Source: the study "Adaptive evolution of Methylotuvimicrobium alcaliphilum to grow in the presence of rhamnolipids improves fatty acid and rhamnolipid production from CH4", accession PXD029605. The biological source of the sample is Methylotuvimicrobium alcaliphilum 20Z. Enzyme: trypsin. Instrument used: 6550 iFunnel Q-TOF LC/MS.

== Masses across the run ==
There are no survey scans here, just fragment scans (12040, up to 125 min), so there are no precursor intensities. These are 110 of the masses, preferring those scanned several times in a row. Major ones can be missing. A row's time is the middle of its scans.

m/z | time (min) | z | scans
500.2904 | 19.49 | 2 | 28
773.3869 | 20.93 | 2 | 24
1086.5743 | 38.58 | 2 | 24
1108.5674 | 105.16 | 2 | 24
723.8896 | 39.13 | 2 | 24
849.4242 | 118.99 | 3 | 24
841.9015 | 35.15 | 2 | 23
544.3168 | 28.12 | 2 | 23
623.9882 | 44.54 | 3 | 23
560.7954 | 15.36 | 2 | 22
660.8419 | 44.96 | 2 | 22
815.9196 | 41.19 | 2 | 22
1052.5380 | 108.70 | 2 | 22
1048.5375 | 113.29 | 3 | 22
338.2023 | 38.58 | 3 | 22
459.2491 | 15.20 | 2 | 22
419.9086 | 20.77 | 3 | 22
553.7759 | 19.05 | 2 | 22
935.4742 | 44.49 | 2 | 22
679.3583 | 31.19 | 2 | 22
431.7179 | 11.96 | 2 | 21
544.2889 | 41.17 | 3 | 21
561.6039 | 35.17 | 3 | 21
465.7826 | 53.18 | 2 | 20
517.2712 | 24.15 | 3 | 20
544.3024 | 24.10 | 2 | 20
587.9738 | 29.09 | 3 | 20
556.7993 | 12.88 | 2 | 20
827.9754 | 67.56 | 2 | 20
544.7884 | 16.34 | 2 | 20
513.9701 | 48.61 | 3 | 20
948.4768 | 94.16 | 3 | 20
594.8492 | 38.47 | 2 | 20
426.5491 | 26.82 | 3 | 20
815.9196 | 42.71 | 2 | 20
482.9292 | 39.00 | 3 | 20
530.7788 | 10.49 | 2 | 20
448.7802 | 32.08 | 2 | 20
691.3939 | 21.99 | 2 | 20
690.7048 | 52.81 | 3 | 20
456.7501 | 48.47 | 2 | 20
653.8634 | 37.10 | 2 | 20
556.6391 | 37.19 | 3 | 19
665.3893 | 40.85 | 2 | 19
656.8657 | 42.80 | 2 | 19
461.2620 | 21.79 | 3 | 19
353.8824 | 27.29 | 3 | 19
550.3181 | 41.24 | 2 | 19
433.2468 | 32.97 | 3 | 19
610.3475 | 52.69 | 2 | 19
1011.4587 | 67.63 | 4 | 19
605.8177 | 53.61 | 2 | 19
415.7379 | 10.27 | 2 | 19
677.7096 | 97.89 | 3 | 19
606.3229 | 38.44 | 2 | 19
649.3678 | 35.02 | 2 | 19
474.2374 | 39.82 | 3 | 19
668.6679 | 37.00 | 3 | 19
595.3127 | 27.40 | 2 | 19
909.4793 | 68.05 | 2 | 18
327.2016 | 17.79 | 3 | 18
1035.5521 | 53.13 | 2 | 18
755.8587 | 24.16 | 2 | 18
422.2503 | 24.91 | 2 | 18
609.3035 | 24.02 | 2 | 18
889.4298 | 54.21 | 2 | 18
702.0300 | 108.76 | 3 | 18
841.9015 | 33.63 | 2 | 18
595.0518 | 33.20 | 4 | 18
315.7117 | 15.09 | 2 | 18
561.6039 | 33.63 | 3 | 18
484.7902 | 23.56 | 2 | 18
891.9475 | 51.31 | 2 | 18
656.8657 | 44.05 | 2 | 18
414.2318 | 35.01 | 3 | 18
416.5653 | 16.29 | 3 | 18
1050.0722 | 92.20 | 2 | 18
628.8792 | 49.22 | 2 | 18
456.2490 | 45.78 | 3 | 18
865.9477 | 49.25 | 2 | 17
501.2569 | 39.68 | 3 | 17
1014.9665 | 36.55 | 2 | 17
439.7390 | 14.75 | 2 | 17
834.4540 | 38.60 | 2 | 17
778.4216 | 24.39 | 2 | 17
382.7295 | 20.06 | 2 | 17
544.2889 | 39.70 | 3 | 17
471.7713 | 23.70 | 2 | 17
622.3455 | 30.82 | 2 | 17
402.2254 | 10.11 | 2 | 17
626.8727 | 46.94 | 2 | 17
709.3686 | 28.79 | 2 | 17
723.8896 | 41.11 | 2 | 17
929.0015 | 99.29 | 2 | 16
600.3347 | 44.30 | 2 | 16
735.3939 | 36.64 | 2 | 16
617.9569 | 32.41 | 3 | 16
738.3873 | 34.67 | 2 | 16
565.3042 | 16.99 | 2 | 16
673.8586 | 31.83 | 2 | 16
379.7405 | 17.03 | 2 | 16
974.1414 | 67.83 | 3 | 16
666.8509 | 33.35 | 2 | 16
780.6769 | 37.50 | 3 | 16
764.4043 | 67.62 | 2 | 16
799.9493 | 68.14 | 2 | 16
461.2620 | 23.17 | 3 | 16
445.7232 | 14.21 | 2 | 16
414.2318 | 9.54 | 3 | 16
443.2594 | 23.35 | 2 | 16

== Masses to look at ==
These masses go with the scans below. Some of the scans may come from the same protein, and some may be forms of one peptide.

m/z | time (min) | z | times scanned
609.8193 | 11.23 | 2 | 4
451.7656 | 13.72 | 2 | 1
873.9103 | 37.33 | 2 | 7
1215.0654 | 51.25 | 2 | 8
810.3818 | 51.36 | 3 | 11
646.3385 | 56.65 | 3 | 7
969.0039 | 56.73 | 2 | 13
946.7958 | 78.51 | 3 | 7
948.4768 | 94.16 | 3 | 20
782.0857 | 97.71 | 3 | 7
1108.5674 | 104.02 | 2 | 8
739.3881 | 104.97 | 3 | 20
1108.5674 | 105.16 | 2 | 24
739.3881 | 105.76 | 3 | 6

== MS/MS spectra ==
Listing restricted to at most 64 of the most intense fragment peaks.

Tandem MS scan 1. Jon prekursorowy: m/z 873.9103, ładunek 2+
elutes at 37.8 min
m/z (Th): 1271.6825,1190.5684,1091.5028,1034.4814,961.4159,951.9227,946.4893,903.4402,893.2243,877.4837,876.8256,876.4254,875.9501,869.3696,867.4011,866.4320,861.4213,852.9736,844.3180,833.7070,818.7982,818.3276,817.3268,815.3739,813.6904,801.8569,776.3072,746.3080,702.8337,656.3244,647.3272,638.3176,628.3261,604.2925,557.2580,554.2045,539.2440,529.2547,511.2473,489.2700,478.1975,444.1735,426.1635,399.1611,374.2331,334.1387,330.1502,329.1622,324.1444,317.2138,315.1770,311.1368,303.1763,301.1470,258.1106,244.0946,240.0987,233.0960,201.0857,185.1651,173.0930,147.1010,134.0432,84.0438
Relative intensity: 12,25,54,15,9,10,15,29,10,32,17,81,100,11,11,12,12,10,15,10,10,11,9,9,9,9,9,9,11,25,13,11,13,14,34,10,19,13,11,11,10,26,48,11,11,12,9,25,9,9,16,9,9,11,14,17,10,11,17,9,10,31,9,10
Explained peaks: y3 +QVK (374.2331); y4 +D (489.2700); y8 (903.4402); y9 +M (1034.4814); y10 +G (1091.5028); y11 +V (1190.5684); b2 +EA (201.0857); b3 +G (258.1106); b5 +AD (444.1735); b6 +I (557.2580); b7 +V (656.3244); b3-H2O (240.0987); b4-H2O (311.1368); b5-H2O (426.1635); b6-H2O (539.2440); b7-H2O (638.3176); a2 (173.0930); a7 (628.3261); int GAD (244.0946); imm(E-H2O) (84.0438)
ID: EAGADIVGMDDLADQVK, probability 99%
Source protein: Large ribosomal subunit protein uL1 (rplA, G4STN1)

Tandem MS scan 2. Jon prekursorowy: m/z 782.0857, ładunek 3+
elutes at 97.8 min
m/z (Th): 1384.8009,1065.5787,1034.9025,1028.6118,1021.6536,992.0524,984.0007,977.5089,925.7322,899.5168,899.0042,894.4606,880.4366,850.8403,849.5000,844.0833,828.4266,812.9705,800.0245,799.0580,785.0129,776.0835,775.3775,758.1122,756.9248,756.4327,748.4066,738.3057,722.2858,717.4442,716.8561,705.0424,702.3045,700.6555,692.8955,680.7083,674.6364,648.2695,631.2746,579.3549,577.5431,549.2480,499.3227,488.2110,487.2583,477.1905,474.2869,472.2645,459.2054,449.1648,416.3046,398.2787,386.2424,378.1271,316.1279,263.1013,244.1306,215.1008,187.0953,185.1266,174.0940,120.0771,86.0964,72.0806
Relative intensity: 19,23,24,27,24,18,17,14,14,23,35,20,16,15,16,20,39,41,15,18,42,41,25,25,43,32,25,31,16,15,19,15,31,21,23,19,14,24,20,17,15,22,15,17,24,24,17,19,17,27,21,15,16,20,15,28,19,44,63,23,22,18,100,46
Explained peaks: y3 +LRK (416.3046); y9 (1028.6118); y13(2+) (756.4327); y14(2+) +I (812.9705); y16(2+) +TA (899.0042); y18(2+) +DA (992.0524); y19(2+) +F (1065.5787); b2 +VD (215.1008); b4 +FD (477.1905); b6-H2O (631.2746); b7-H2O (702.3045); prec-H2O(3+) (776.0835); int ATA (244.1306); int DFD (378.1271); int DFDA (449.1648); imm(V) (72.0806); imm(L/I) (86.0964)
ID: VDFDATAIQQNLEALLADLRK, probability 90%
Source protein: Large ribosomal subunit protein uL1 (rplA, G4STN1)

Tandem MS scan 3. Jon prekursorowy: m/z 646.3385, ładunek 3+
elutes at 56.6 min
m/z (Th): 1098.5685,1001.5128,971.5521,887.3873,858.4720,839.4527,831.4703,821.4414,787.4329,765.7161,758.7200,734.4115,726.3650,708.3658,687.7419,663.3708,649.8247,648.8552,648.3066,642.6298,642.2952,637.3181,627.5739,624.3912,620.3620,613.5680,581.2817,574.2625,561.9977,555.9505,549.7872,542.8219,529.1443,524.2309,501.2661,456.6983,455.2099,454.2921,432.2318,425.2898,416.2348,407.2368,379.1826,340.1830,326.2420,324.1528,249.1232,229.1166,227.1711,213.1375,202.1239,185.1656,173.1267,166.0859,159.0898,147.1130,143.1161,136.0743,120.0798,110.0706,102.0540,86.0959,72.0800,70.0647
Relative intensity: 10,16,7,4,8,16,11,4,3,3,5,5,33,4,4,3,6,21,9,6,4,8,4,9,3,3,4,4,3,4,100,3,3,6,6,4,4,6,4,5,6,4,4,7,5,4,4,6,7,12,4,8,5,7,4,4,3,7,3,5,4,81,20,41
Explained peaks: y1 +K (147.1130); y9 (1001.5128); y9(2+) (501.2661); y10 +P (1098.5685); y10(2+) (549.7872); b4 (455.2099); b7 +SIA (726.3650); b8 +I (839.4527); b5-H2O (524.2309); b6-H2O (637.3181); b7-H2O (708.3658); b8-H2O (821.4414); int DI (229.1166); int PPE (324.1528); imm(P) (70.0647); imm(L/I) (86.0959); imm(E) (102.0540)
ID: DPELSIAIPPEEDIASIK, probability 90%
Source protein: Na(+)-translocating NADH-quinone reductase subunit C (nqrC, G4STG1)

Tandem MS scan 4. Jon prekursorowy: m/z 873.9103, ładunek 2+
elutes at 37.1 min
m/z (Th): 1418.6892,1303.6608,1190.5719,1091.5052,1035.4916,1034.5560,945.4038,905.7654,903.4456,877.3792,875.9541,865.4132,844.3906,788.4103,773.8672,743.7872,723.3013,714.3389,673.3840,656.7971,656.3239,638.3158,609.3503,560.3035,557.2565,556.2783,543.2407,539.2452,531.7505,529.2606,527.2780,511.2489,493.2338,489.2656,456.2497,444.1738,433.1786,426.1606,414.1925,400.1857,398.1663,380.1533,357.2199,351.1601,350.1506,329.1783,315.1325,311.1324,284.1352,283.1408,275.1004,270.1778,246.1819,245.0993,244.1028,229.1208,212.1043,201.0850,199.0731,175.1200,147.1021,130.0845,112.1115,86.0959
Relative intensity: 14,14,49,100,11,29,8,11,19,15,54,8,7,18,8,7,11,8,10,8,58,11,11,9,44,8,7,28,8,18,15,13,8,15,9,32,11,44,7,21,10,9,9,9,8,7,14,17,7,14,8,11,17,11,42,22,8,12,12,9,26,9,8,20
Same precursor as scan 1. Shared peaks include scan 1's b2, b5, b6, b7, y4, y8, y10 and y11.
Explained peaks: y2 +VK (246.1819); y4 +DQ (489.2656); y5 +A (560.3035); y6 +L (673.3840); y7 +D (788.4103); y8 +D (903.4456); y10 +GM (1091.5052); y11 +V (1190.5719); y12 +I (1303.6608); y13 +D (1418.6892); y15(2+) +GA (773.8672); b2 +EA (201.0850); b5 +GAD (444.1738); b6 +I (557.2565); b7 +V (656.3239); b9 +GM (844.3906); y1-NH3 (130.0845); y3-NH3 (357.2199); b4-H2O (311.1324); b5-H2O (426.1606); b6-H2O (539.2452); b7-H2O (638.3158); a6 (529.2606); prec-NH3(2+) (865.4132); int ADQ (315.1325); imm(L/I) (86.0959)
ID: EAGADIVGMDDLADQVK, probability 99%
Source protein: Large ribosomal subunit protein uL1 (rplA, G4STN1)

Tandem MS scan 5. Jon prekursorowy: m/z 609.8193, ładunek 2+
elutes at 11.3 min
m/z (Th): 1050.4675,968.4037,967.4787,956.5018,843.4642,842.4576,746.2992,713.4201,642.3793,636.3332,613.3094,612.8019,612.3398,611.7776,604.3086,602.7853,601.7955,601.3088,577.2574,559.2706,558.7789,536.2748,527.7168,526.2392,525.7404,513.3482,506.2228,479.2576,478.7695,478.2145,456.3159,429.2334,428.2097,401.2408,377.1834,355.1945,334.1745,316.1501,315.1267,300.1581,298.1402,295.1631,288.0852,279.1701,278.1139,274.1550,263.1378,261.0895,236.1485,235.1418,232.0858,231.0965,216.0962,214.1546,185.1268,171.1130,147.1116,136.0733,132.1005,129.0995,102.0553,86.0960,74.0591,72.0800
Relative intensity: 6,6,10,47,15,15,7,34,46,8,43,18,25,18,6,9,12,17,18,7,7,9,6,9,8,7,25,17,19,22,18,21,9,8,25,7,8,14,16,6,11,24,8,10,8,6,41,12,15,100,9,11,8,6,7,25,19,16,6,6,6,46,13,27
Explained peaks: y1 +K (147.1116); y4 +PVL (456.3159); y6 +GE (642.3793); y7 +A (713.4201); y8 +E (842.4576); y9 +N (956.5018); b2 +VY (263.1378); b3 +N (377.1834); b4 +E (506.2228); b5 +A (577.2574); b7-NH3 (746.2992); a2 (235.1418); prec-NH3(2+) (601.3088); int YN (278.1139); int NEA (315.1267); imm(V) (72.0800); imm(L/I) (86.0960); imm(E) (102.0553); imm(Y) (136.0733); y8 13C (843.4642)
ID: VYNEAGEPVLK, probability 99%
Source protein: Na(+)-translocating NADH-quinone reductase subunit C (nqrC, G4STG1)

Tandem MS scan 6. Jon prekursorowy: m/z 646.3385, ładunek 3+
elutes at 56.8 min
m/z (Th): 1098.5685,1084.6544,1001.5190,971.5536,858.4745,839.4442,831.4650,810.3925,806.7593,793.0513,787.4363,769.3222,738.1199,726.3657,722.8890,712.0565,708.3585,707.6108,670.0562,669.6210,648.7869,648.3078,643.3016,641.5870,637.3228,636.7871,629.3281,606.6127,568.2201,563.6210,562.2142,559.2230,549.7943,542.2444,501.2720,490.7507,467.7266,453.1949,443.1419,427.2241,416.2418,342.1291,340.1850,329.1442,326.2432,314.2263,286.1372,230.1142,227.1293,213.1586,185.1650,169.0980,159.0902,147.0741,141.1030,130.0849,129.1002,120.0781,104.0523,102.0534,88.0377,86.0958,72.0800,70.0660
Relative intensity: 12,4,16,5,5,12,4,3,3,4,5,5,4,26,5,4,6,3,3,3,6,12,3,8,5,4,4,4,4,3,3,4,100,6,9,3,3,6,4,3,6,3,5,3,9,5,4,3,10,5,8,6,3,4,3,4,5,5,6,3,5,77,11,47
Same precursor as scan 3 and at about the same time. Shared peaks include that scan's b7, b8, y9, y10 and y10(2+).
Explained peaks: y9 (1001.5190); y10 +P (1098.5685); y10(2+) (549.7943); b3 +DPE (342.1291); b5 +LS (542.2444); b7 +IA (726.3657); b8 +I (839.4442); y1-NH3 (130.0849); b6-H2O (637.3228); b7-H2O (708.3585); a1 (88.0377); int PEL (340.1850); int PPEE (453.1949); int PPEED (568.2201); imm(P) (70.0660); imm(L/I) (86.0958); imm(E) (102.0534)
ID: DPELSIAIPPEEDIASIK, probability 90%
Source protein: Na(+)-translocating NADH-quinone reductase subunit C (nqrC, G4STG1)

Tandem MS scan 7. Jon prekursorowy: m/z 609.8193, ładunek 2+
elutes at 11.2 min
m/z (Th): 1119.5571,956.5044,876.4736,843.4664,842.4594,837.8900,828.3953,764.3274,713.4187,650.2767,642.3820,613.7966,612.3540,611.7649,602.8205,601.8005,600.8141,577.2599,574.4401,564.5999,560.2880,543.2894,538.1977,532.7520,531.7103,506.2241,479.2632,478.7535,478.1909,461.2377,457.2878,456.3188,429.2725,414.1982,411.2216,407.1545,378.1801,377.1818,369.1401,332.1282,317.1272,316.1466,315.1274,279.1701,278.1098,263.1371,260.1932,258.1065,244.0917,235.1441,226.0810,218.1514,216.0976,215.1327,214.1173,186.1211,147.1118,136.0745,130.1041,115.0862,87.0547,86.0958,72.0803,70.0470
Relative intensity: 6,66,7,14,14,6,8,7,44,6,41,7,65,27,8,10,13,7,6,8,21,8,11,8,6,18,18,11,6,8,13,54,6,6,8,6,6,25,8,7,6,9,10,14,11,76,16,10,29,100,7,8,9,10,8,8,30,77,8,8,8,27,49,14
The same precursor as scan 5 and at about the same time. Recurring here: that scan's b4, b5, y1, y4, y6, y7, y8 and y9.
Explained peaks: y1 +K (147.1118); y2 +L (260.1932); y4 +PV (456.3188); y6 +GE (642.3820); y7 +A (713.4187); y8 +E (842.4594); y9 +N (956.5044); y9(2+) (478.7535); y10 +Y (1119.5571); y10(2+) (560.2880); b2 +VY (263.1371); b3 +N (377.1818); b4 +E (506.2241); b5 +A (577.2599); a2 (235.1441); prec-H2O(2+) (600.8141); int NE-CO (216.0976); int NE-H2O (226.0810); int NE (244.0917); int EAG (258.1065); int NEA (315.1274); int YNE (407.1545); int YNEA (478.1909); imm(V) (72.0803); imm(L/I) (86.0958); imm(N) (87.0547); imm(Y) (136.0745); y8 13C (843.4664)
ID: VYNEAGEPVLK, probability 99%
Source protein: Na(+)-translocating NADH-quinone reductase subunit C (nqrC, G4STG1)

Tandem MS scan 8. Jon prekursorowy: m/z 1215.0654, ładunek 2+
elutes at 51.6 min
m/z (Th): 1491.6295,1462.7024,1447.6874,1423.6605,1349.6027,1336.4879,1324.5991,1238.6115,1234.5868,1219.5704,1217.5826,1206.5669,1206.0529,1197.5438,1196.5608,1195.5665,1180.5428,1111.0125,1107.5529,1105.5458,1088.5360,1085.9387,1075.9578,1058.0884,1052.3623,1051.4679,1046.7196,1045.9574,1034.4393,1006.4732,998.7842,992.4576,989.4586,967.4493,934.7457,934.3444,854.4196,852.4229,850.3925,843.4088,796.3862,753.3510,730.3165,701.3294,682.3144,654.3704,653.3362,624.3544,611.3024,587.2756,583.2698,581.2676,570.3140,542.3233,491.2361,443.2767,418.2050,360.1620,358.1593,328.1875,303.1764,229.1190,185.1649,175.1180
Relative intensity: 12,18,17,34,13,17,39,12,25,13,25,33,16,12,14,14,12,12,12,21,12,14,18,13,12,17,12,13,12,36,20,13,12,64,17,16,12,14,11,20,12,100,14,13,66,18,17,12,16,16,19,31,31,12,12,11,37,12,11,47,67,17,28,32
Explained peaks: y1 +R (175.1180); y2 +Q (303.1764); y3 +D (418.2050); y4 +Y (581.2676); y5 +T (682.3144); y6 +A (753.3510); y7 +V (852.4229); y8 +D (967.4493); y10 +DI (1195.5665); y11 +E (1324.5991); y12 +V (1423.6605); y18(2+) (1051.4679); b3 +LVD (328.1875); b5 +LE (570.3140); b8 +TGD (843.4088); b9 +Y (1006.4732); b10 +V (1105.5458); b11 +E (1234.5868); b12 +D (1349.6027); b13 +I (1462.7024); a2 (185.1649); prec-H2O(2+) (1206.0529); prec-NH3(2+) (1206.5669); int DL (229.1190); int DLE (358.1593); y10 13C (1196.5608)
ID: LVDLETGDYVEDIDVATYDQR, probability 99%
Source protein: Na(+)-translocating NADH-quinone reductase subunit C (nqrC, G4STG1)

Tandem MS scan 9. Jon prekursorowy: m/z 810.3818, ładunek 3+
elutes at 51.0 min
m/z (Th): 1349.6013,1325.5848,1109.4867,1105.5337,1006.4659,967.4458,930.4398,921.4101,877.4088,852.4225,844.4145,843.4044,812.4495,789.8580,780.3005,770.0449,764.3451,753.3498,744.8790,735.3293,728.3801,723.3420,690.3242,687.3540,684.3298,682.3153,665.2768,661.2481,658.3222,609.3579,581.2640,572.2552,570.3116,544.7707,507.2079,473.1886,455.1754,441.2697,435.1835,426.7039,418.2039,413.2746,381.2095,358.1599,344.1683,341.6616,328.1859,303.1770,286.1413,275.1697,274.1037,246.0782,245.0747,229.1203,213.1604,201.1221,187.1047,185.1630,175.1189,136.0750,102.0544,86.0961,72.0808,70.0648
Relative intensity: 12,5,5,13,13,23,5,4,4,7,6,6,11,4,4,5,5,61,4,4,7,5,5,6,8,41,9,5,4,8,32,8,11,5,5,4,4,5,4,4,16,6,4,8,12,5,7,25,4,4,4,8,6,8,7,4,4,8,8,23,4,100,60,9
The same neutral mass as scan 8, at another charge. Shared peaks include scan 8's y1, y2, y3, y4, y5, y6, y7 and y8.
Explained peaks: y1 +R (175.1189); y2 +Q (303.1770); y3 +D (418.2039); y4 +Y (581.2640); y5 +T (682.3153); y5(2+) (341.6616); y6 +A (753.3498); y7 +V (852.4225); y8 +D (967.4458); b2 +LV (213.1604); b3 +D (328.1859); b4 +L (441.2697); b5 +E (570.3116); b7 +TG (728.3801); b8 +D (843.4044); b9 +Y (1006.4659); b10 +V (1105.5337); b12 +ED (1349.6013); y6-H2O (735.3293); y16-H2O(2+) (921.4101); a2 (185.1630); a4 (413.2746); int ED (245.0747); int TGD (274.1037); int DVA (286.1413); int DLE (358.1599); int GDYV (435.1835); int EDID (473.1886); int DYVE (507.2079); imm(V) (72.0808); imm(L/I) (86.0961); imm(E) (102.0544); imm(Y) (136.0750); b8 13C (844.4145)
ID: LVDLETGDYVEDIDVATYDQR, probability 99%
Source protein: Na(+)-translocating NADH-quinone reductase subunit C (nqrC, G4STG1)

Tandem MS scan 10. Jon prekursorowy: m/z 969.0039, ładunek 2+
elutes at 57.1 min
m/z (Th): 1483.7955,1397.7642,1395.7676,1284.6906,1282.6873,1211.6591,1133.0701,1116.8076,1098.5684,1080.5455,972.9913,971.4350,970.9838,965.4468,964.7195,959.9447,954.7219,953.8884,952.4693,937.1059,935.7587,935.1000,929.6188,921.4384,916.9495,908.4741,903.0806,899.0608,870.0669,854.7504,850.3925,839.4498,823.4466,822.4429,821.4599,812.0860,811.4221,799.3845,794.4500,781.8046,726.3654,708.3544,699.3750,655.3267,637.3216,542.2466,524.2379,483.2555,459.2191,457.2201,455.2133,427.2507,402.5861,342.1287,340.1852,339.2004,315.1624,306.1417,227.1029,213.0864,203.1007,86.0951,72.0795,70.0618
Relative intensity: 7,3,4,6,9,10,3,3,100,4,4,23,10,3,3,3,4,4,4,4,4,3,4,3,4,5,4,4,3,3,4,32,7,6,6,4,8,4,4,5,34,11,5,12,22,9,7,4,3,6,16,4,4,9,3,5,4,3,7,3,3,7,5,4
Same neutral mass as scan 3, at another charge. Shared peaks include scan 3's b4, b7, b8 and y10.
Explained peaks: y10 (1098.5684); y11 +I (1211.6591); y12 +A (1282.6873); y13 +I (1395.7676); b2 +DP (213.0864); b3 +E (342.1287); b4 +L (455.2133); b5 +S (542.2466); b6 +I (655.3267); b7 +A (726.3654); b8 +I (839.4498); y10-H2O (1080.5455); b5-H2O (524.2379); b6-H2O (637.3216); b7-H2O (708.3544); int PE (227.1029); int PEL (340.1852); imm(L/I) (86.0951)
ID: DPELSIAIPPEEDIASIK, probability 90%
Source protein: Na(+)-translocating NADH-quinone reductase subunit C (nqrC, G4STG1)

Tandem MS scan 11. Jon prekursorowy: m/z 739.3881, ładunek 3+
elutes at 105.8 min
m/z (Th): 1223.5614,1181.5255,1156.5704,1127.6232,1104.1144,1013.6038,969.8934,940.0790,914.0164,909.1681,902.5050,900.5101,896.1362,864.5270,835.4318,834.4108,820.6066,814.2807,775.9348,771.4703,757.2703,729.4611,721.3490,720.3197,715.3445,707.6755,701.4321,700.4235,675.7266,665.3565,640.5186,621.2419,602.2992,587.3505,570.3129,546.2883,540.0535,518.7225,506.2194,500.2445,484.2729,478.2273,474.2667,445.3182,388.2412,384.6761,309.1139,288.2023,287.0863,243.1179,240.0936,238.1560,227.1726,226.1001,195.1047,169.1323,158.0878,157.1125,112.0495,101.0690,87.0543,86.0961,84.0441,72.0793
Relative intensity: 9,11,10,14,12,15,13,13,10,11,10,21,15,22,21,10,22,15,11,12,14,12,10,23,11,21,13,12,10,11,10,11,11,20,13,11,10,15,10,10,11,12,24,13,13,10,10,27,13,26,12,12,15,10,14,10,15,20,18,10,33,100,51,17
Explained peaks: y2 +LR (288.2023); y4 +AD (474.2667); y5 +L (587.3505); y6 +L (700.4235); y7 +A (771.4703); y8 +E (900.5101); y9 +L (1013.6038); b7 (720.3197); y14-NH3(2+) (775.9348); imm(V) (72.0793); imm(E-H2O) (84.0441); imm(L/I) (86.0961); imm(N) (87.0543)
ID: VDFDATAIQQNLEALLADLR, probability 90%
Source protein: Large ribosomal subunit protein uL1 (rplA, G4STN1)

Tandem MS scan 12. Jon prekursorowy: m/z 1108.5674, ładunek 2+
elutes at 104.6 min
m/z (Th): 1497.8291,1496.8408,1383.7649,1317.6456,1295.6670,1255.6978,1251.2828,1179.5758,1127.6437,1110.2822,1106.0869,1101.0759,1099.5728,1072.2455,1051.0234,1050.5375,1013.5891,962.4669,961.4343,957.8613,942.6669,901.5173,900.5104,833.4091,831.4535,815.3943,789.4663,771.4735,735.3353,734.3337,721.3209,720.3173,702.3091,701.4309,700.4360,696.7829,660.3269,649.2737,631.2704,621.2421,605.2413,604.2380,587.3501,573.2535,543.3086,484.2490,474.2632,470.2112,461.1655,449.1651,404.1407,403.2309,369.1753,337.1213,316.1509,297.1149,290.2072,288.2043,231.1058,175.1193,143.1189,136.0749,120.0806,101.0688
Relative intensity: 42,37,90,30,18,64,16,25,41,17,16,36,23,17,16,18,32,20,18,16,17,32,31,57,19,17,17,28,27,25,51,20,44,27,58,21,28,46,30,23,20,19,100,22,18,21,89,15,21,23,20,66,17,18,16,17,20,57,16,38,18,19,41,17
The same neutral mass as scan 11, in a different charge state. Recurring here: scan 11's b7, y2, y4, y5, y6, y7, y8 and y9.
Explained peaks: y1 +R (175.1193); y2 +L (288.2043); y3 +D (403.2309); y4 +A (474.2632); y5 +L (587.3501); y6 +L (700.4360); y7 +A (771.4735); y8 +E (900.5104); y9 +L (1013.5891); y10 +N (1127.6437); y11 +Q (1255.6978); y12 +Q (1383.7649); y13 +I (1496.8408); b6 (649.2737); b7 +A (720.3173); b8 +I (833.4091); y19-NH3(2+) (1050.5375); b6-H2O (631.2704); b7-H2O (702.3091); b8-H2O (815.3943); prec-H2O(2+) (1099.5728); int DFDA (449.1651); int IQQN (484.2490); imm(F) (120.0806); y8 13C (901.5173)
ID: VDFDATAIQQNLEALLADLR, probability 90%
Source protein: Large ribosomal subunit protein uL1 (rplA, G4STN1)

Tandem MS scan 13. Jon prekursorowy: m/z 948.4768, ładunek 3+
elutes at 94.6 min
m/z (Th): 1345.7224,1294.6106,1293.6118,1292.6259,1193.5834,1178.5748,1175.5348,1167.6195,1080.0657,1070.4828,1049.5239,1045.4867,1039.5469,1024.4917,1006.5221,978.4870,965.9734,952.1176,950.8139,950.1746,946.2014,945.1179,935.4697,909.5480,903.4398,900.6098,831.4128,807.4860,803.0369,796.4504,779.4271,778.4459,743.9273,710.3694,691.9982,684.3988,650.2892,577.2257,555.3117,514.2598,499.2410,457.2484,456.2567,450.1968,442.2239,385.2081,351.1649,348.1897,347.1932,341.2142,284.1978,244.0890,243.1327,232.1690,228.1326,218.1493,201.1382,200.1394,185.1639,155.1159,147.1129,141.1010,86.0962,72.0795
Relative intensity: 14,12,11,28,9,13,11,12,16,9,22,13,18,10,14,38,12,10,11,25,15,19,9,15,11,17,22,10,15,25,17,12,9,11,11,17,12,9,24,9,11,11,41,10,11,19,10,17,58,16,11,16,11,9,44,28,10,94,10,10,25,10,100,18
Explained peaks: y1 +K (147.1129); y2 +A (218.1493); y3 +E (347.1932); y7 (831.4128); y8 +F (978.4870); y9 +A (1049.5239); y10 +E (1178.5748); y11 +N (1292.6259); y16(2+) (903.4398); y18(2+) +LE (1024.4917); b2 +NI (228.1326); b3 +L (341.2142); b5 +DV (555.3117); b8 +AGL (796.4504); b9 +L (909.5480); b11 +EE (1167.6195); b8-H2O (778.4459); b8-NH3 (779.4271); a2 (200.1394); int LE (243.1327); int GLL (284.1978); int GVDI (385.2081); imm(V) (72.0795); imm(L/I) (86.0962)
ID: NILDVAGLLEEGVDINEAFDQQIEAK, probability 99%
Source protein: Na(+)-translocating NADH-quinone reductase subunit C (nqrC, G4STG1)

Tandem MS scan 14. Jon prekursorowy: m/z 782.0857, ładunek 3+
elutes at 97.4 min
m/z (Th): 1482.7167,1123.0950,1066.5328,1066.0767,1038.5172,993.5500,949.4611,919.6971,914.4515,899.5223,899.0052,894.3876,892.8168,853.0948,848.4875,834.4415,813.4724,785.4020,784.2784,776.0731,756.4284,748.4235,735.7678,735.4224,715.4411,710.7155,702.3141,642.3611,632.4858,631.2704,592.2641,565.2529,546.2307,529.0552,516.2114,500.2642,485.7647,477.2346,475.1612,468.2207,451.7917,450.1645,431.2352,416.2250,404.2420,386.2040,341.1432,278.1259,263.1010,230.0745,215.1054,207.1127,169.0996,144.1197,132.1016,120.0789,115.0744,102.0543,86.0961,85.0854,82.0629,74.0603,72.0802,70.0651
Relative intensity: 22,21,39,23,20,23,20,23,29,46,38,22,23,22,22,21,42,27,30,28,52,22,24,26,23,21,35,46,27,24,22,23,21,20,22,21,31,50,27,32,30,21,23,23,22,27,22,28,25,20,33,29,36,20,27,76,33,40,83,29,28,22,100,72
Same precursor as scan 2 and at about the same time. Recurring here: that scan's b2, y13(2+) and y16(2+).
Explained peaks: y1(2+) +K (74.0603); y6 (715.4411); y13(2+) (756.4284); y15(2+) +AI (848.4875); y16(2+) +T (899.0052); y20(2+) (1123.0950); b2 +VD (215.1054); b6-H2O (631.2704); b7-H2O (702.3141); prec-H2O(3+) (776.0731); imm(V) (72.0802); imm(L/I) (86.0961); imm(E) (102.0543); imm(F) (120.0789)
ID: VDFDATAIQQNLEALLADLRK, probability 90%
Source protein: Large ribosomal subunit protein uL1 (rplA, G4STN1)

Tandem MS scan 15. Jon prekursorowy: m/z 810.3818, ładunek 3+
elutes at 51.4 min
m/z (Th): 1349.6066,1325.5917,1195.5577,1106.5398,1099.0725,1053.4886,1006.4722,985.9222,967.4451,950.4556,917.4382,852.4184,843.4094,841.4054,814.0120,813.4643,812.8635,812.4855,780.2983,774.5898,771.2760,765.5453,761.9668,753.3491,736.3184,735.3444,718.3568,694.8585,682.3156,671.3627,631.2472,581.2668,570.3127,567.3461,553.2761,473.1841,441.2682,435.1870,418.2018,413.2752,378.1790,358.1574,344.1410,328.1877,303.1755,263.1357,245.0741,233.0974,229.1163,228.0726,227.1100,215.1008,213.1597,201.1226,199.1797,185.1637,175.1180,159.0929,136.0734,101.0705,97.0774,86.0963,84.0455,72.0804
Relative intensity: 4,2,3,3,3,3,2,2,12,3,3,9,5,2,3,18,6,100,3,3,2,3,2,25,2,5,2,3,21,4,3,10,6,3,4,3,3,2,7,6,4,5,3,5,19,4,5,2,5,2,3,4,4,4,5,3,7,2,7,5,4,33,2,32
Same precursor as scan 9 and at about the same time. The peaks in common include scan 9's y1, y2, y3, y4, y5, y6, y7 and y8.
Explained peaks: y1 +R (175.1180); y2 +Q (303.1755); y3 +D (418.2018); y4 +Y (581.2668); y5 +T (682.3156); y6 +A (753.3491); y7 +V (852.4184); y8 +D (967.4451); y10 +DI (1195.5577); b2 +LV (213.1597); b3 +D (328.1877); b4 +L (441.2682); b5 +E (570.3127); b6 +T (671.3627); b8 +GD (843.4094); b9 +Y (1006.4722); b12 +VED (1349.6066); y6-H2O (735.3444); y6-NH3 (736.3184); y17-H2O(2+) (985.9222); a2 (185.1637); a4 (413.2752); int DL-CO (201.1226); int VD (215.1008); int DL (229.1163); int ED (245.0741); int DLE (358.1574); int GDYV (435.1870); int EDID (473.1841); imm(V) (72.0804); imm(E-H2O) (84.0455); imm(L/I) (86.0963); imm(Q) (101.0705); imm(Y) (136.0734)
ID: LVDLETGDYVEDIDVATYDQR, probability 99%
Source protein: Na(+)-translocating NADH-quinone reductase subunit C (nqrC, G4STG1)

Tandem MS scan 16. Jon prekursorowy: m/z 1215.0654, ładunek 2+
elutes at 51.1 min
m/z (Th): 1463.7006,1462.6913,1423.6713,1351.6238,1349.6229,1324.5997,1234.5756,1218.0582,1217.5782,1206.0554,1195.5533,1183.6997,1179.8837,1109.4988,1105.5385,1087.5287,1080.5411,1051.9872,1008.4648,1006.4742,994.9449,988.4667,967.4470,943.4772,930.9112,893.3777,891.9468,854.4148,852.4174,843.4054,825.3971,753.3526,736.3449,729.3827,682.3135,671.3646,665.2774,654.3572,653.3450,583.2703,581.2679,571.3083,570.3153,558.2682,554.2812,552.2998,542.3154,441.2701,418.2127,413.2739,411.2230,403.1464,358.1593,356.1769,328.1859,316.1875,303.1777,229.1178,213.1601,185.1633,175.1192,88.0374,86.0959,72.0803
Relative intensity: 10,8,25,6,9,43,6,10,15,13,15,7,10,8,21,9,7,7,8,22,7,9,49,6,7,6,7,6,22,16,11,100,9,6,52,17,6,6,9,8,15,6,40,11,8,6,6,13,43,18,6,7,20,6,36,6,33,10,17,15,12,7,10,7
Same precursor as scan 8. The peaks in common include scan 8's y4, y5, y6, y7, y8, y10, y11 and y12.
Explained peaks: y1 +R (175.1192); y2 +Q (303.1777); y4 +YD (581.2679); y5 +T (682.3135); y6 +A (753.3526); y7 +V (852.4174); y8 +D (967.4470); y9 +I (1080.5411); y10 +D (1195.5533); y11 +E (1324.5997); y12 +V (1423.6713); y17(2+) (994.9449); b2 +LV (213.1601); b3 +D (328.1859); b4 +L (441.2701); b5 +E (570.3153); b6 +T (671.3646); b8 +GD (843.4054); b9 +Y (1006.4742); b10 +V (1105.5385); b11 +E (1234.5756); b12 +D (1349.6229); b13 +I (1462.6913); y5-NH3 (665.2774); b5-H2O (552.2998); b6-H2O (653.3450); b8-H2O (825.3971); b9-H2O (988.4667); b10-H2O (1087.5287); a2 (185.1633); a4 (413.2739); a5 (542.3154); prec-H2O(2+) (1206.0554); int DL (229.1178); int DLE (358.1593); int ETGD (403.1464); imm(V) (72.0803); imm(L/I) (86.0959); b13 13C (1463.7006)
ID: LVDLETGDYVEDIDVATYDQR, probability 99%
Source protein: Na(+)-translocating NADH-quinone reductase subunit C (nqrC, G4STG1)

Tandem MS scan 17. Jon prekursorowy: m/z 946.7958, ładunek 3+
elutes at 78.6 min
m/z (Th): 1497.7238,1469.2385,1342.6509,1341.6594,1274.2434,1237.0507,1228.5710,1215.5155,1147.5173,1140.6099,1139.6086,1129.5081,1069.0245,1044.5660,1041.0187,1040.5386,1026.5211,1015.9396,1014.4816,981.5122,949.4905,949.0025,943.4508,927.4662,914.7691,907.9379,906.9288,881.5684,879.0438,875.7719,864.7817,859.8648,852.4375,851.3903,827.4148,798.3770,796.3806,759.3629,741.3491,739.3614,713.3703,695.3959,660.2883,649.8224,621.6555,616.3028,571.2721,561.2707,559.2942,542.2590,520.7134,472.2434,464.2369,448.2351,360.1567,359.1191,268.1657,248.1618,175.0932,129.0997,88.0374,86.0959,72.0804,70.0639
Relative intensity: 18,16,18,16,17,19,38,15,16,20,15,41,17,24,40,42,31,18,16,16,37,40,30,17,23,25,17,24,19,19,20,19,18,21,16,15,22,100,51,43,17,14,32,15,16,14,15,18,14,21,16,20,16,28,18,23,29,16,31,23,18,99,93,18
Explained peaks: -
ID: unknown
A peptide near this m/z would explain some peaks: QAPDFTVPAVLGNGEIVDAFNFSEATK/3 at m/z 946.47, with y2 (248.1618); b7 (759.3629); y7 (796.3806); y8 (943.4508); b10 (1026.5211); b11 (1139.6086)

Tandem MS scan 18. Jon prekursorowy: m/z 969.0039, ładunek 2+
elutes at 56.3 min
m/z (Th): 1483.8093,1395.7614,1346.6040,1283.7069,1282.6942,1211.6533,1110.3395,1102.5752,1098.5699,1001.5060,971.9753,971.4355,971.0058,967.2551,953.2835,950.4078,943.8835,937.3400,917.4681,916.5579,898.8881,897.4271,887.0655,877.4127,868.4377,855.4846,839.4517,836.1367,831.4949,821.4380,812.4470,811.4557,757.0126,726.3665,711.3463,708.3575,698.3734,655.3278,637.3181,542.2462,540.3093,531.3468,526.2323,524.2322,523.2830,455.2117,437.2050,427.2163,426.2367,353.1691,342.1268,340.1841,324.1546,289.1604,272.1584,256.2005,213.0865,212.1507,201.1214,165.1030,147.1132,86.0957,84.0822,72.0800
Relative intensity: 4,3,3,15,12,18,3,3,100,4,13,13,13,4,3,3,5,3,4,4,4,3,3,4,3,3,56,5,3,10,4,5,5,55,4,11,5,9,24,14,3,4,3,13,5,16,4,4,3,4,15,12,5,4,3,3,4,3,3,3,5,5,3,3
The same precursor as scan 10. The peaks in common include that scan's b5, b6, b7, b8, y10, y11, y12 and y13.
Explained peaks: y1 +K (147.1132); y5 (531.3468); y9 (1001.5060); y10 +P (1098.5699); y11 +I (1211.6533); y12 +A (1282.6942); y13 +I (1395.7614); b2 +DP (213.0865); b3 +E (342.1268); b4 +L (455.2117); b5 +S (542.2462); b6 +I (655.3278); b7 +A (726.3665); b8 +I (839.4517); b4-H2O (437.2050); b5-H2O (524.2322); b6-H2O (637.3181); b7-H2O (708.3575); b8-H2O (821.4380); a4 (427.2163); a7 (698.3734); a8 (811.4557); int LS (201.1214); int SIA (272.1584); int PPE (324.1546); int PEL (340.1841); imm(K-NH3) (84.0822); imm(L/I) (86.0957); y12 13C (1283.7069)
ID: DPELSIAIPPEEDIASIK, probability 99%
Source protein: Na(+)-translocating NADH-quinone reductase subunit C (nqrC, G4STG1)

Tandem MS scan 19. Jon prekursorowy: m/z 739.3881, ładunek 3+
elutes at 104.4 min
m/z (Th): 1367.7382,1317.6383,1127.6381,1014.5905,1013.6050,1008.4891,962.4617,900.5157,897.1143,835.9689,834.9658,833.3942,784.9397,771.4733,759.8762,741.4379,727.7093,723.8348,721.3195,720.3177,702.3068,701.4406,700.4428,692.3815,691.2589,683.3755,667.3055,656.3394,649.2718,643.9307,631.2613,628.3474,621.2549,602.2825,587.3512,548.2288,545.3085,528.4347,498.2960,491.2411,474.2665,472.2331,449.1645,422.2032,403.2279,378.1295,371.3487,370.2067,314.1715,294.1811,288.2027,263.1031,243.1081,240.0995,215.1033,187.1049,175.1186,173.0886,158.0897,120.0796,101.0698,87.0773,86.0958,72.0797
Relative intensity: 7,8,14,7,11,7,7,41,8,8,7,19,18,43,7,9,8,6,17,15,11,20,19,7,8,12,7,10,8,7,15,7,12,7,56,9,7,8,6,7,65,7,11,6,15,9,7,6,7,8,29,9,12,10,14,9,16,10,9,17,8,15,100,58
The same precursor as scan 11. Shared peaks include that scan's b7, y2, y4, y5, y7, y8 and y9.
Explained peaks: y1 +R (175.1186); y2 +L (288.2027); y3 +D (403.2279); y4 +A (474.2665); y5 +L (587.3512); y5(2+) (294.1811); y6 +L (700.4428); y7 +A (771.4733); y8 +E (900.5157); y9 +L (1013.6050); y10 +N (1127.6381); y11(2+) +Q (628.3474); y12(2+) +Q (692.3815); y15(2+) +TAI (834.9658); b2 +VD (215.1033); b5 +FDA (548.2288); b6 +T (649.2718); b7 +A (720.3177); b8 +I (833.3942); y1-NH3 (158.0897); y9-H2O(2+) (498.2960); y12-H2O(2+) (683.3755); b6-H2O (631.2613); b7-H2O (702.3068); a2 (187.1049); int QN (243.1081); int DF (263.1031); int LEA (314.1715); int IQQ (370.2067); int DFD (378.1295); int DFDA (449.1645); imm(V) (72.0797); imm(L/I) (86.0958); imm(Q) (101.0698); imm(F) (120.0796)
ID: VDFDATAIQQNLEALLADLR, probability 99%
Source protein: Large ribosomal subunit protein uL1 (rplA, G4STN1)

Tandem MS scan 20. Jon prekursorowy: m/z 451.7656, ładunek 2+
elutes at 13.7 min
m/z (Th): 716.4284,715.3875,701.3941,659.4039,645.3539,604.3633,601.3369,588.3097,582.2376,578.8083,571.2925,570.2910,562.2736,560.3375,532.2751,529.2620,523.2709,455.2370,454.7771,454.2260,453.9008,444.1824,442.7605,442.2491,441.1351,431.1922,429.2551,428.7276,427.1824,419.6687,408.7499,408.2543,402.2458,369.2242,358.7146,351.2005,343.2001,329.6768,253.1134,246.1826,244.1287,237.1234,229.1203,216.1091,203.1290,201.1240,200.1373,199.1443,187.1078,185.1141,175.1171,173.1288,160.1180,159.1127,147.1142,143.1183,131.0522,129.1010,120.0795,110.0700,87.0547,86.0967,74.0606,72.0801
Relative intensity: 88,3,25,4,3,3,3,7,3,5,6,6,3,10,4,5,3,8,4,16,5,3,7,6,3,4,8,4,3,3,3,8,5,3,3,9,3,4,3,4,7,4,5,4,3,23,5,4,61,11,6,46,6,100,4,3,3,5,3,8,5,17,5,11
Explained peaks: y1 +K (147.1142); y2 +V (246.1826); y5 +SNL (560.3375); y6 +V (659.4039); y7 +G (716.4284); y7(2+) (358.7146); y8(2+) +V (408.2543); b2 +SV (187.1078); b3 +G (244.1287); b4 +V (343.2001); y1-H2O (129.1010); a2 (159.1127); prec-H2O(2+) (442.7605); imm(V) (72.0801); imm(L/I) (86.0967); imm(N) (87.0547); a2 13C (160.1180)
ID: SVGVSNLVK, probability 95%
Source protein: Na(+)-translocating NADH-quinone reductase subunit C (nqrC, G4STG1)

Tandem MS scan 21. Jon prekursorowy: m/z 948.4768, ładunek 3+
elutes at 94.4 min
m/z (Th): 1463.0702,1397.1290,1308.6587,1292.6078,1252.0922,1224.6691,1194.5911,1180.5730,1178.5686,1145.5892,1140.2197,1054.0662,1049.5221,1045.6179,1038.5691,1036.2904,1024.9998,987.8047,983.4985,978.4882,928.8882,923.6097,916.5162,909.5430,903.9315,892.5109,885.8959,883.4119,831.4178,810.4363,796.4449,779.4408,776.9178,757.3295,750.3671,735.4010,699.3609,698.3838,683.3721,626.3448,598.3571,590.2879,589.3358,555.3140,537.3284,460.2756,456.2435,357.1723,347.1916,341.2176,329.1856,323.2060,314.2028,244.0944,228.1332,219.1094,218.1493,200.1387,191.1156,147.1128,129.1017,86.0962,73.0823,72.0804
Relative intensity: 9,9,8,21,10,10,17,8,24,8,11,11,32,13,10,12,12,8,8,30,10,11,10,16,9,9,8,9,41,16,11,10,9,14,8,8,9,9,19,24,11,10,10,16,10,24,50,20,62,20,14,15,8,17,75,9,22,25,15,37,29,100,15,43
The same precursor as scan 13 and at about the same time. Recurring here: that scan's y1, y2, y3, y7, y8, y9, y10 and y11.
Explained peaks: y1 +K (147.1128); y2 +A (218.1493); y3 +E (347.1916); y4 +I (460.2756); y7 +DQQ (831.4178); y8 +F (978.4882); y9 +A (1049.5221); y10 +E (1178.5686); y11 +N (1292.6078); y22(2+) (1194.5911); y23(2+) +D (1252.0922); y24(2+) +L (1308.6587); b2 +NI (228.1332); b3 +L (341.2176); b4 +D (456.2435); b5 +V (555.3140); b6 +A (626.3448); b7 +G (683.3721); b8 +L (796.4449); b9 +L (909.5430); b10 +E (1038.5691); y1-H2O (129.1017); y3-H2O (329.1856); y6-H2O (698.3838); y6-NH3 (699.3609); b3-H2O (323.2060); b8-NH3 (779.4408); b9-NH3 (892.5109); a2 (200.1387); a6 (598.3571); int NE (244.0944); imm(V) (72.0804); imm(L/I) (86.0962)
ID: NILDVAGLLEEGVDINEAFDQQIEAK, probability 99%
Source protein: Na(+)-translocating NADH-quinone reductase subunit C (nqrC, G4STG1)

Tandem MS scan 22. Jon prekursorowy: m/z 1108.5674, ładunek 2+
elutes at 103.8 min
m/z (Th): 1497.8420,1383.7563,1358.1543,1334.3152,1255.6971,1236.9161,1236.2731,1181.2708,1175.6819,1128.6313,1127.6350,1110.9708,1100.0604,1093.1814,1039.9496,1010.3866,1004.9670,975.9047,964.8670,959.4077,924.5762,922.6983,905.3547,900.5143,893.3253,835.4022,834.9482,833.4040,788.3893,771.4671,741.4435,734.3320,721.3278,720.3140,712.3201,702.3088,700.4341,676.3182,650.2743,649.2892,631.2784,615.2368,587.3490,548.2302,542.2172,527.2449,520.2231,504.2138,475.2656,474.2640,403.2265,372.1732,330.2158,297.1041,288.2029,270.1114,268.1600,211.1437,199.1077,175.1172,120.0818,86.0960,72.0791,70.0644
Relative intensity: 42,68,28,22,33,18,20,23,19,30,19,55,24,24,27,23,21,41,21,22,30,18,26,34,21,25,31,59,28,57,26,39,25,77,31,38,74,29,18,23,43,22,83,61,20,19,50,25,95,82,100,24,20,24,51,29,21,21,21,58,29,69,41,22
Same precursor as scan 12. Recurring here: scan 12's y4, y5, y6, y7, y8, y10, y11 and y12.
Explained peaks: y1 +R (175.1172); y2 +L (288.2029); y3 +D (403.2265); y4 +A (474.2640); y5 +L (587.3490); y6 +L (700.4341); y7 +A (771.4671); y8 +E (900.5143); y10 +NL (1127.6350); y11 +Q (1255.6971); y12 +Q (1383.7563); b5 (548.2302); b6 +T (649.2892); b7 +A (720.3140); b8 +I (833.4040); b6-H2O (631.2784); b7-H2O (702.3088); prec-NH3(2+) (1100.0604); imm(V) (72.0791); imm(L/I) (86.0960); imm(F) (120.0818)
ID: VDFDATAIQQNLEALLADLR, probability 90%
Source protein: Large ribosomal subunit protein uL1 (rplA, G4STN1)

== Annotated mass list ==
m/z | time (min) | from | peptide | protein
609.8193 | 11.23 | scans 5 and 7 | VYNEAGEPVLK | nqrC
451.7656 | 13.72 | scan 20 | SVGVSNLVK | nqrC
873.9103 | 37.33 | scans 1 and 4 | EAGADIVGMDDLADQVK | rplA
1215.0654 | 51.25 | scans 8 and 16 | LVDLETGDYVEDIDVATYDQR | nqrC
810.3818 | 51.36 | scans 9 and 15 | LVDLETGDYVEDIDVATYDQR | nqrC
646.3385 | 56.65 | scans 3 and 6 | DPELSIAIPPEEDIASIK | nqrC
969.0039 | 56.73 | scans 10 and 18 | DPELSIAIPPEEDIASIK | nqrC
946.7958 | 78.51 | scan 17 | unknown | -
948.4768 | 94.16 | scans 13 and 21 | NILDVAGLLEEGVDINEAFDQQIEAK | nqrC
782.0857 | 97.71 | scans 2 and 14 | VDFDATAIQQNLEALLADLRK | rplA
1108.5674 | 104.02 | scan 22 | VDFDATAIQQNLEALLADLR | rplA
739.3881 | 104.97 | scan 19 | VDFDATAIQQNLEALLADLR | rplA
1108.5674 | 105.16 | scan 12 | VDFDATAIQQNLEALLADLR | rplA
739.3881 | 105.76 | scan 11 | VDFDATAIQQNLEALLADLR | rplA

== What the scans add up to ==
- Scans 1, 2, 4, 11, 12, 14, 19 and 22: 3 peptides of Large ribosomal subunit protein uL1 (rplA, G4STN1). These scans cover residues 89-105 and 178-198 of its 231 residues.
- Scans 3, 5, 6, 7, 8, 9, 10, 13, 15, 16, 18, 20 and 21: 5 peptides of Na(+)-translocating NADH-quinone reductase subunit C (nqrC, G4STG1). These scans cover residues 68-114, 119-136, 214-224 and 251-259 of its 278 residues.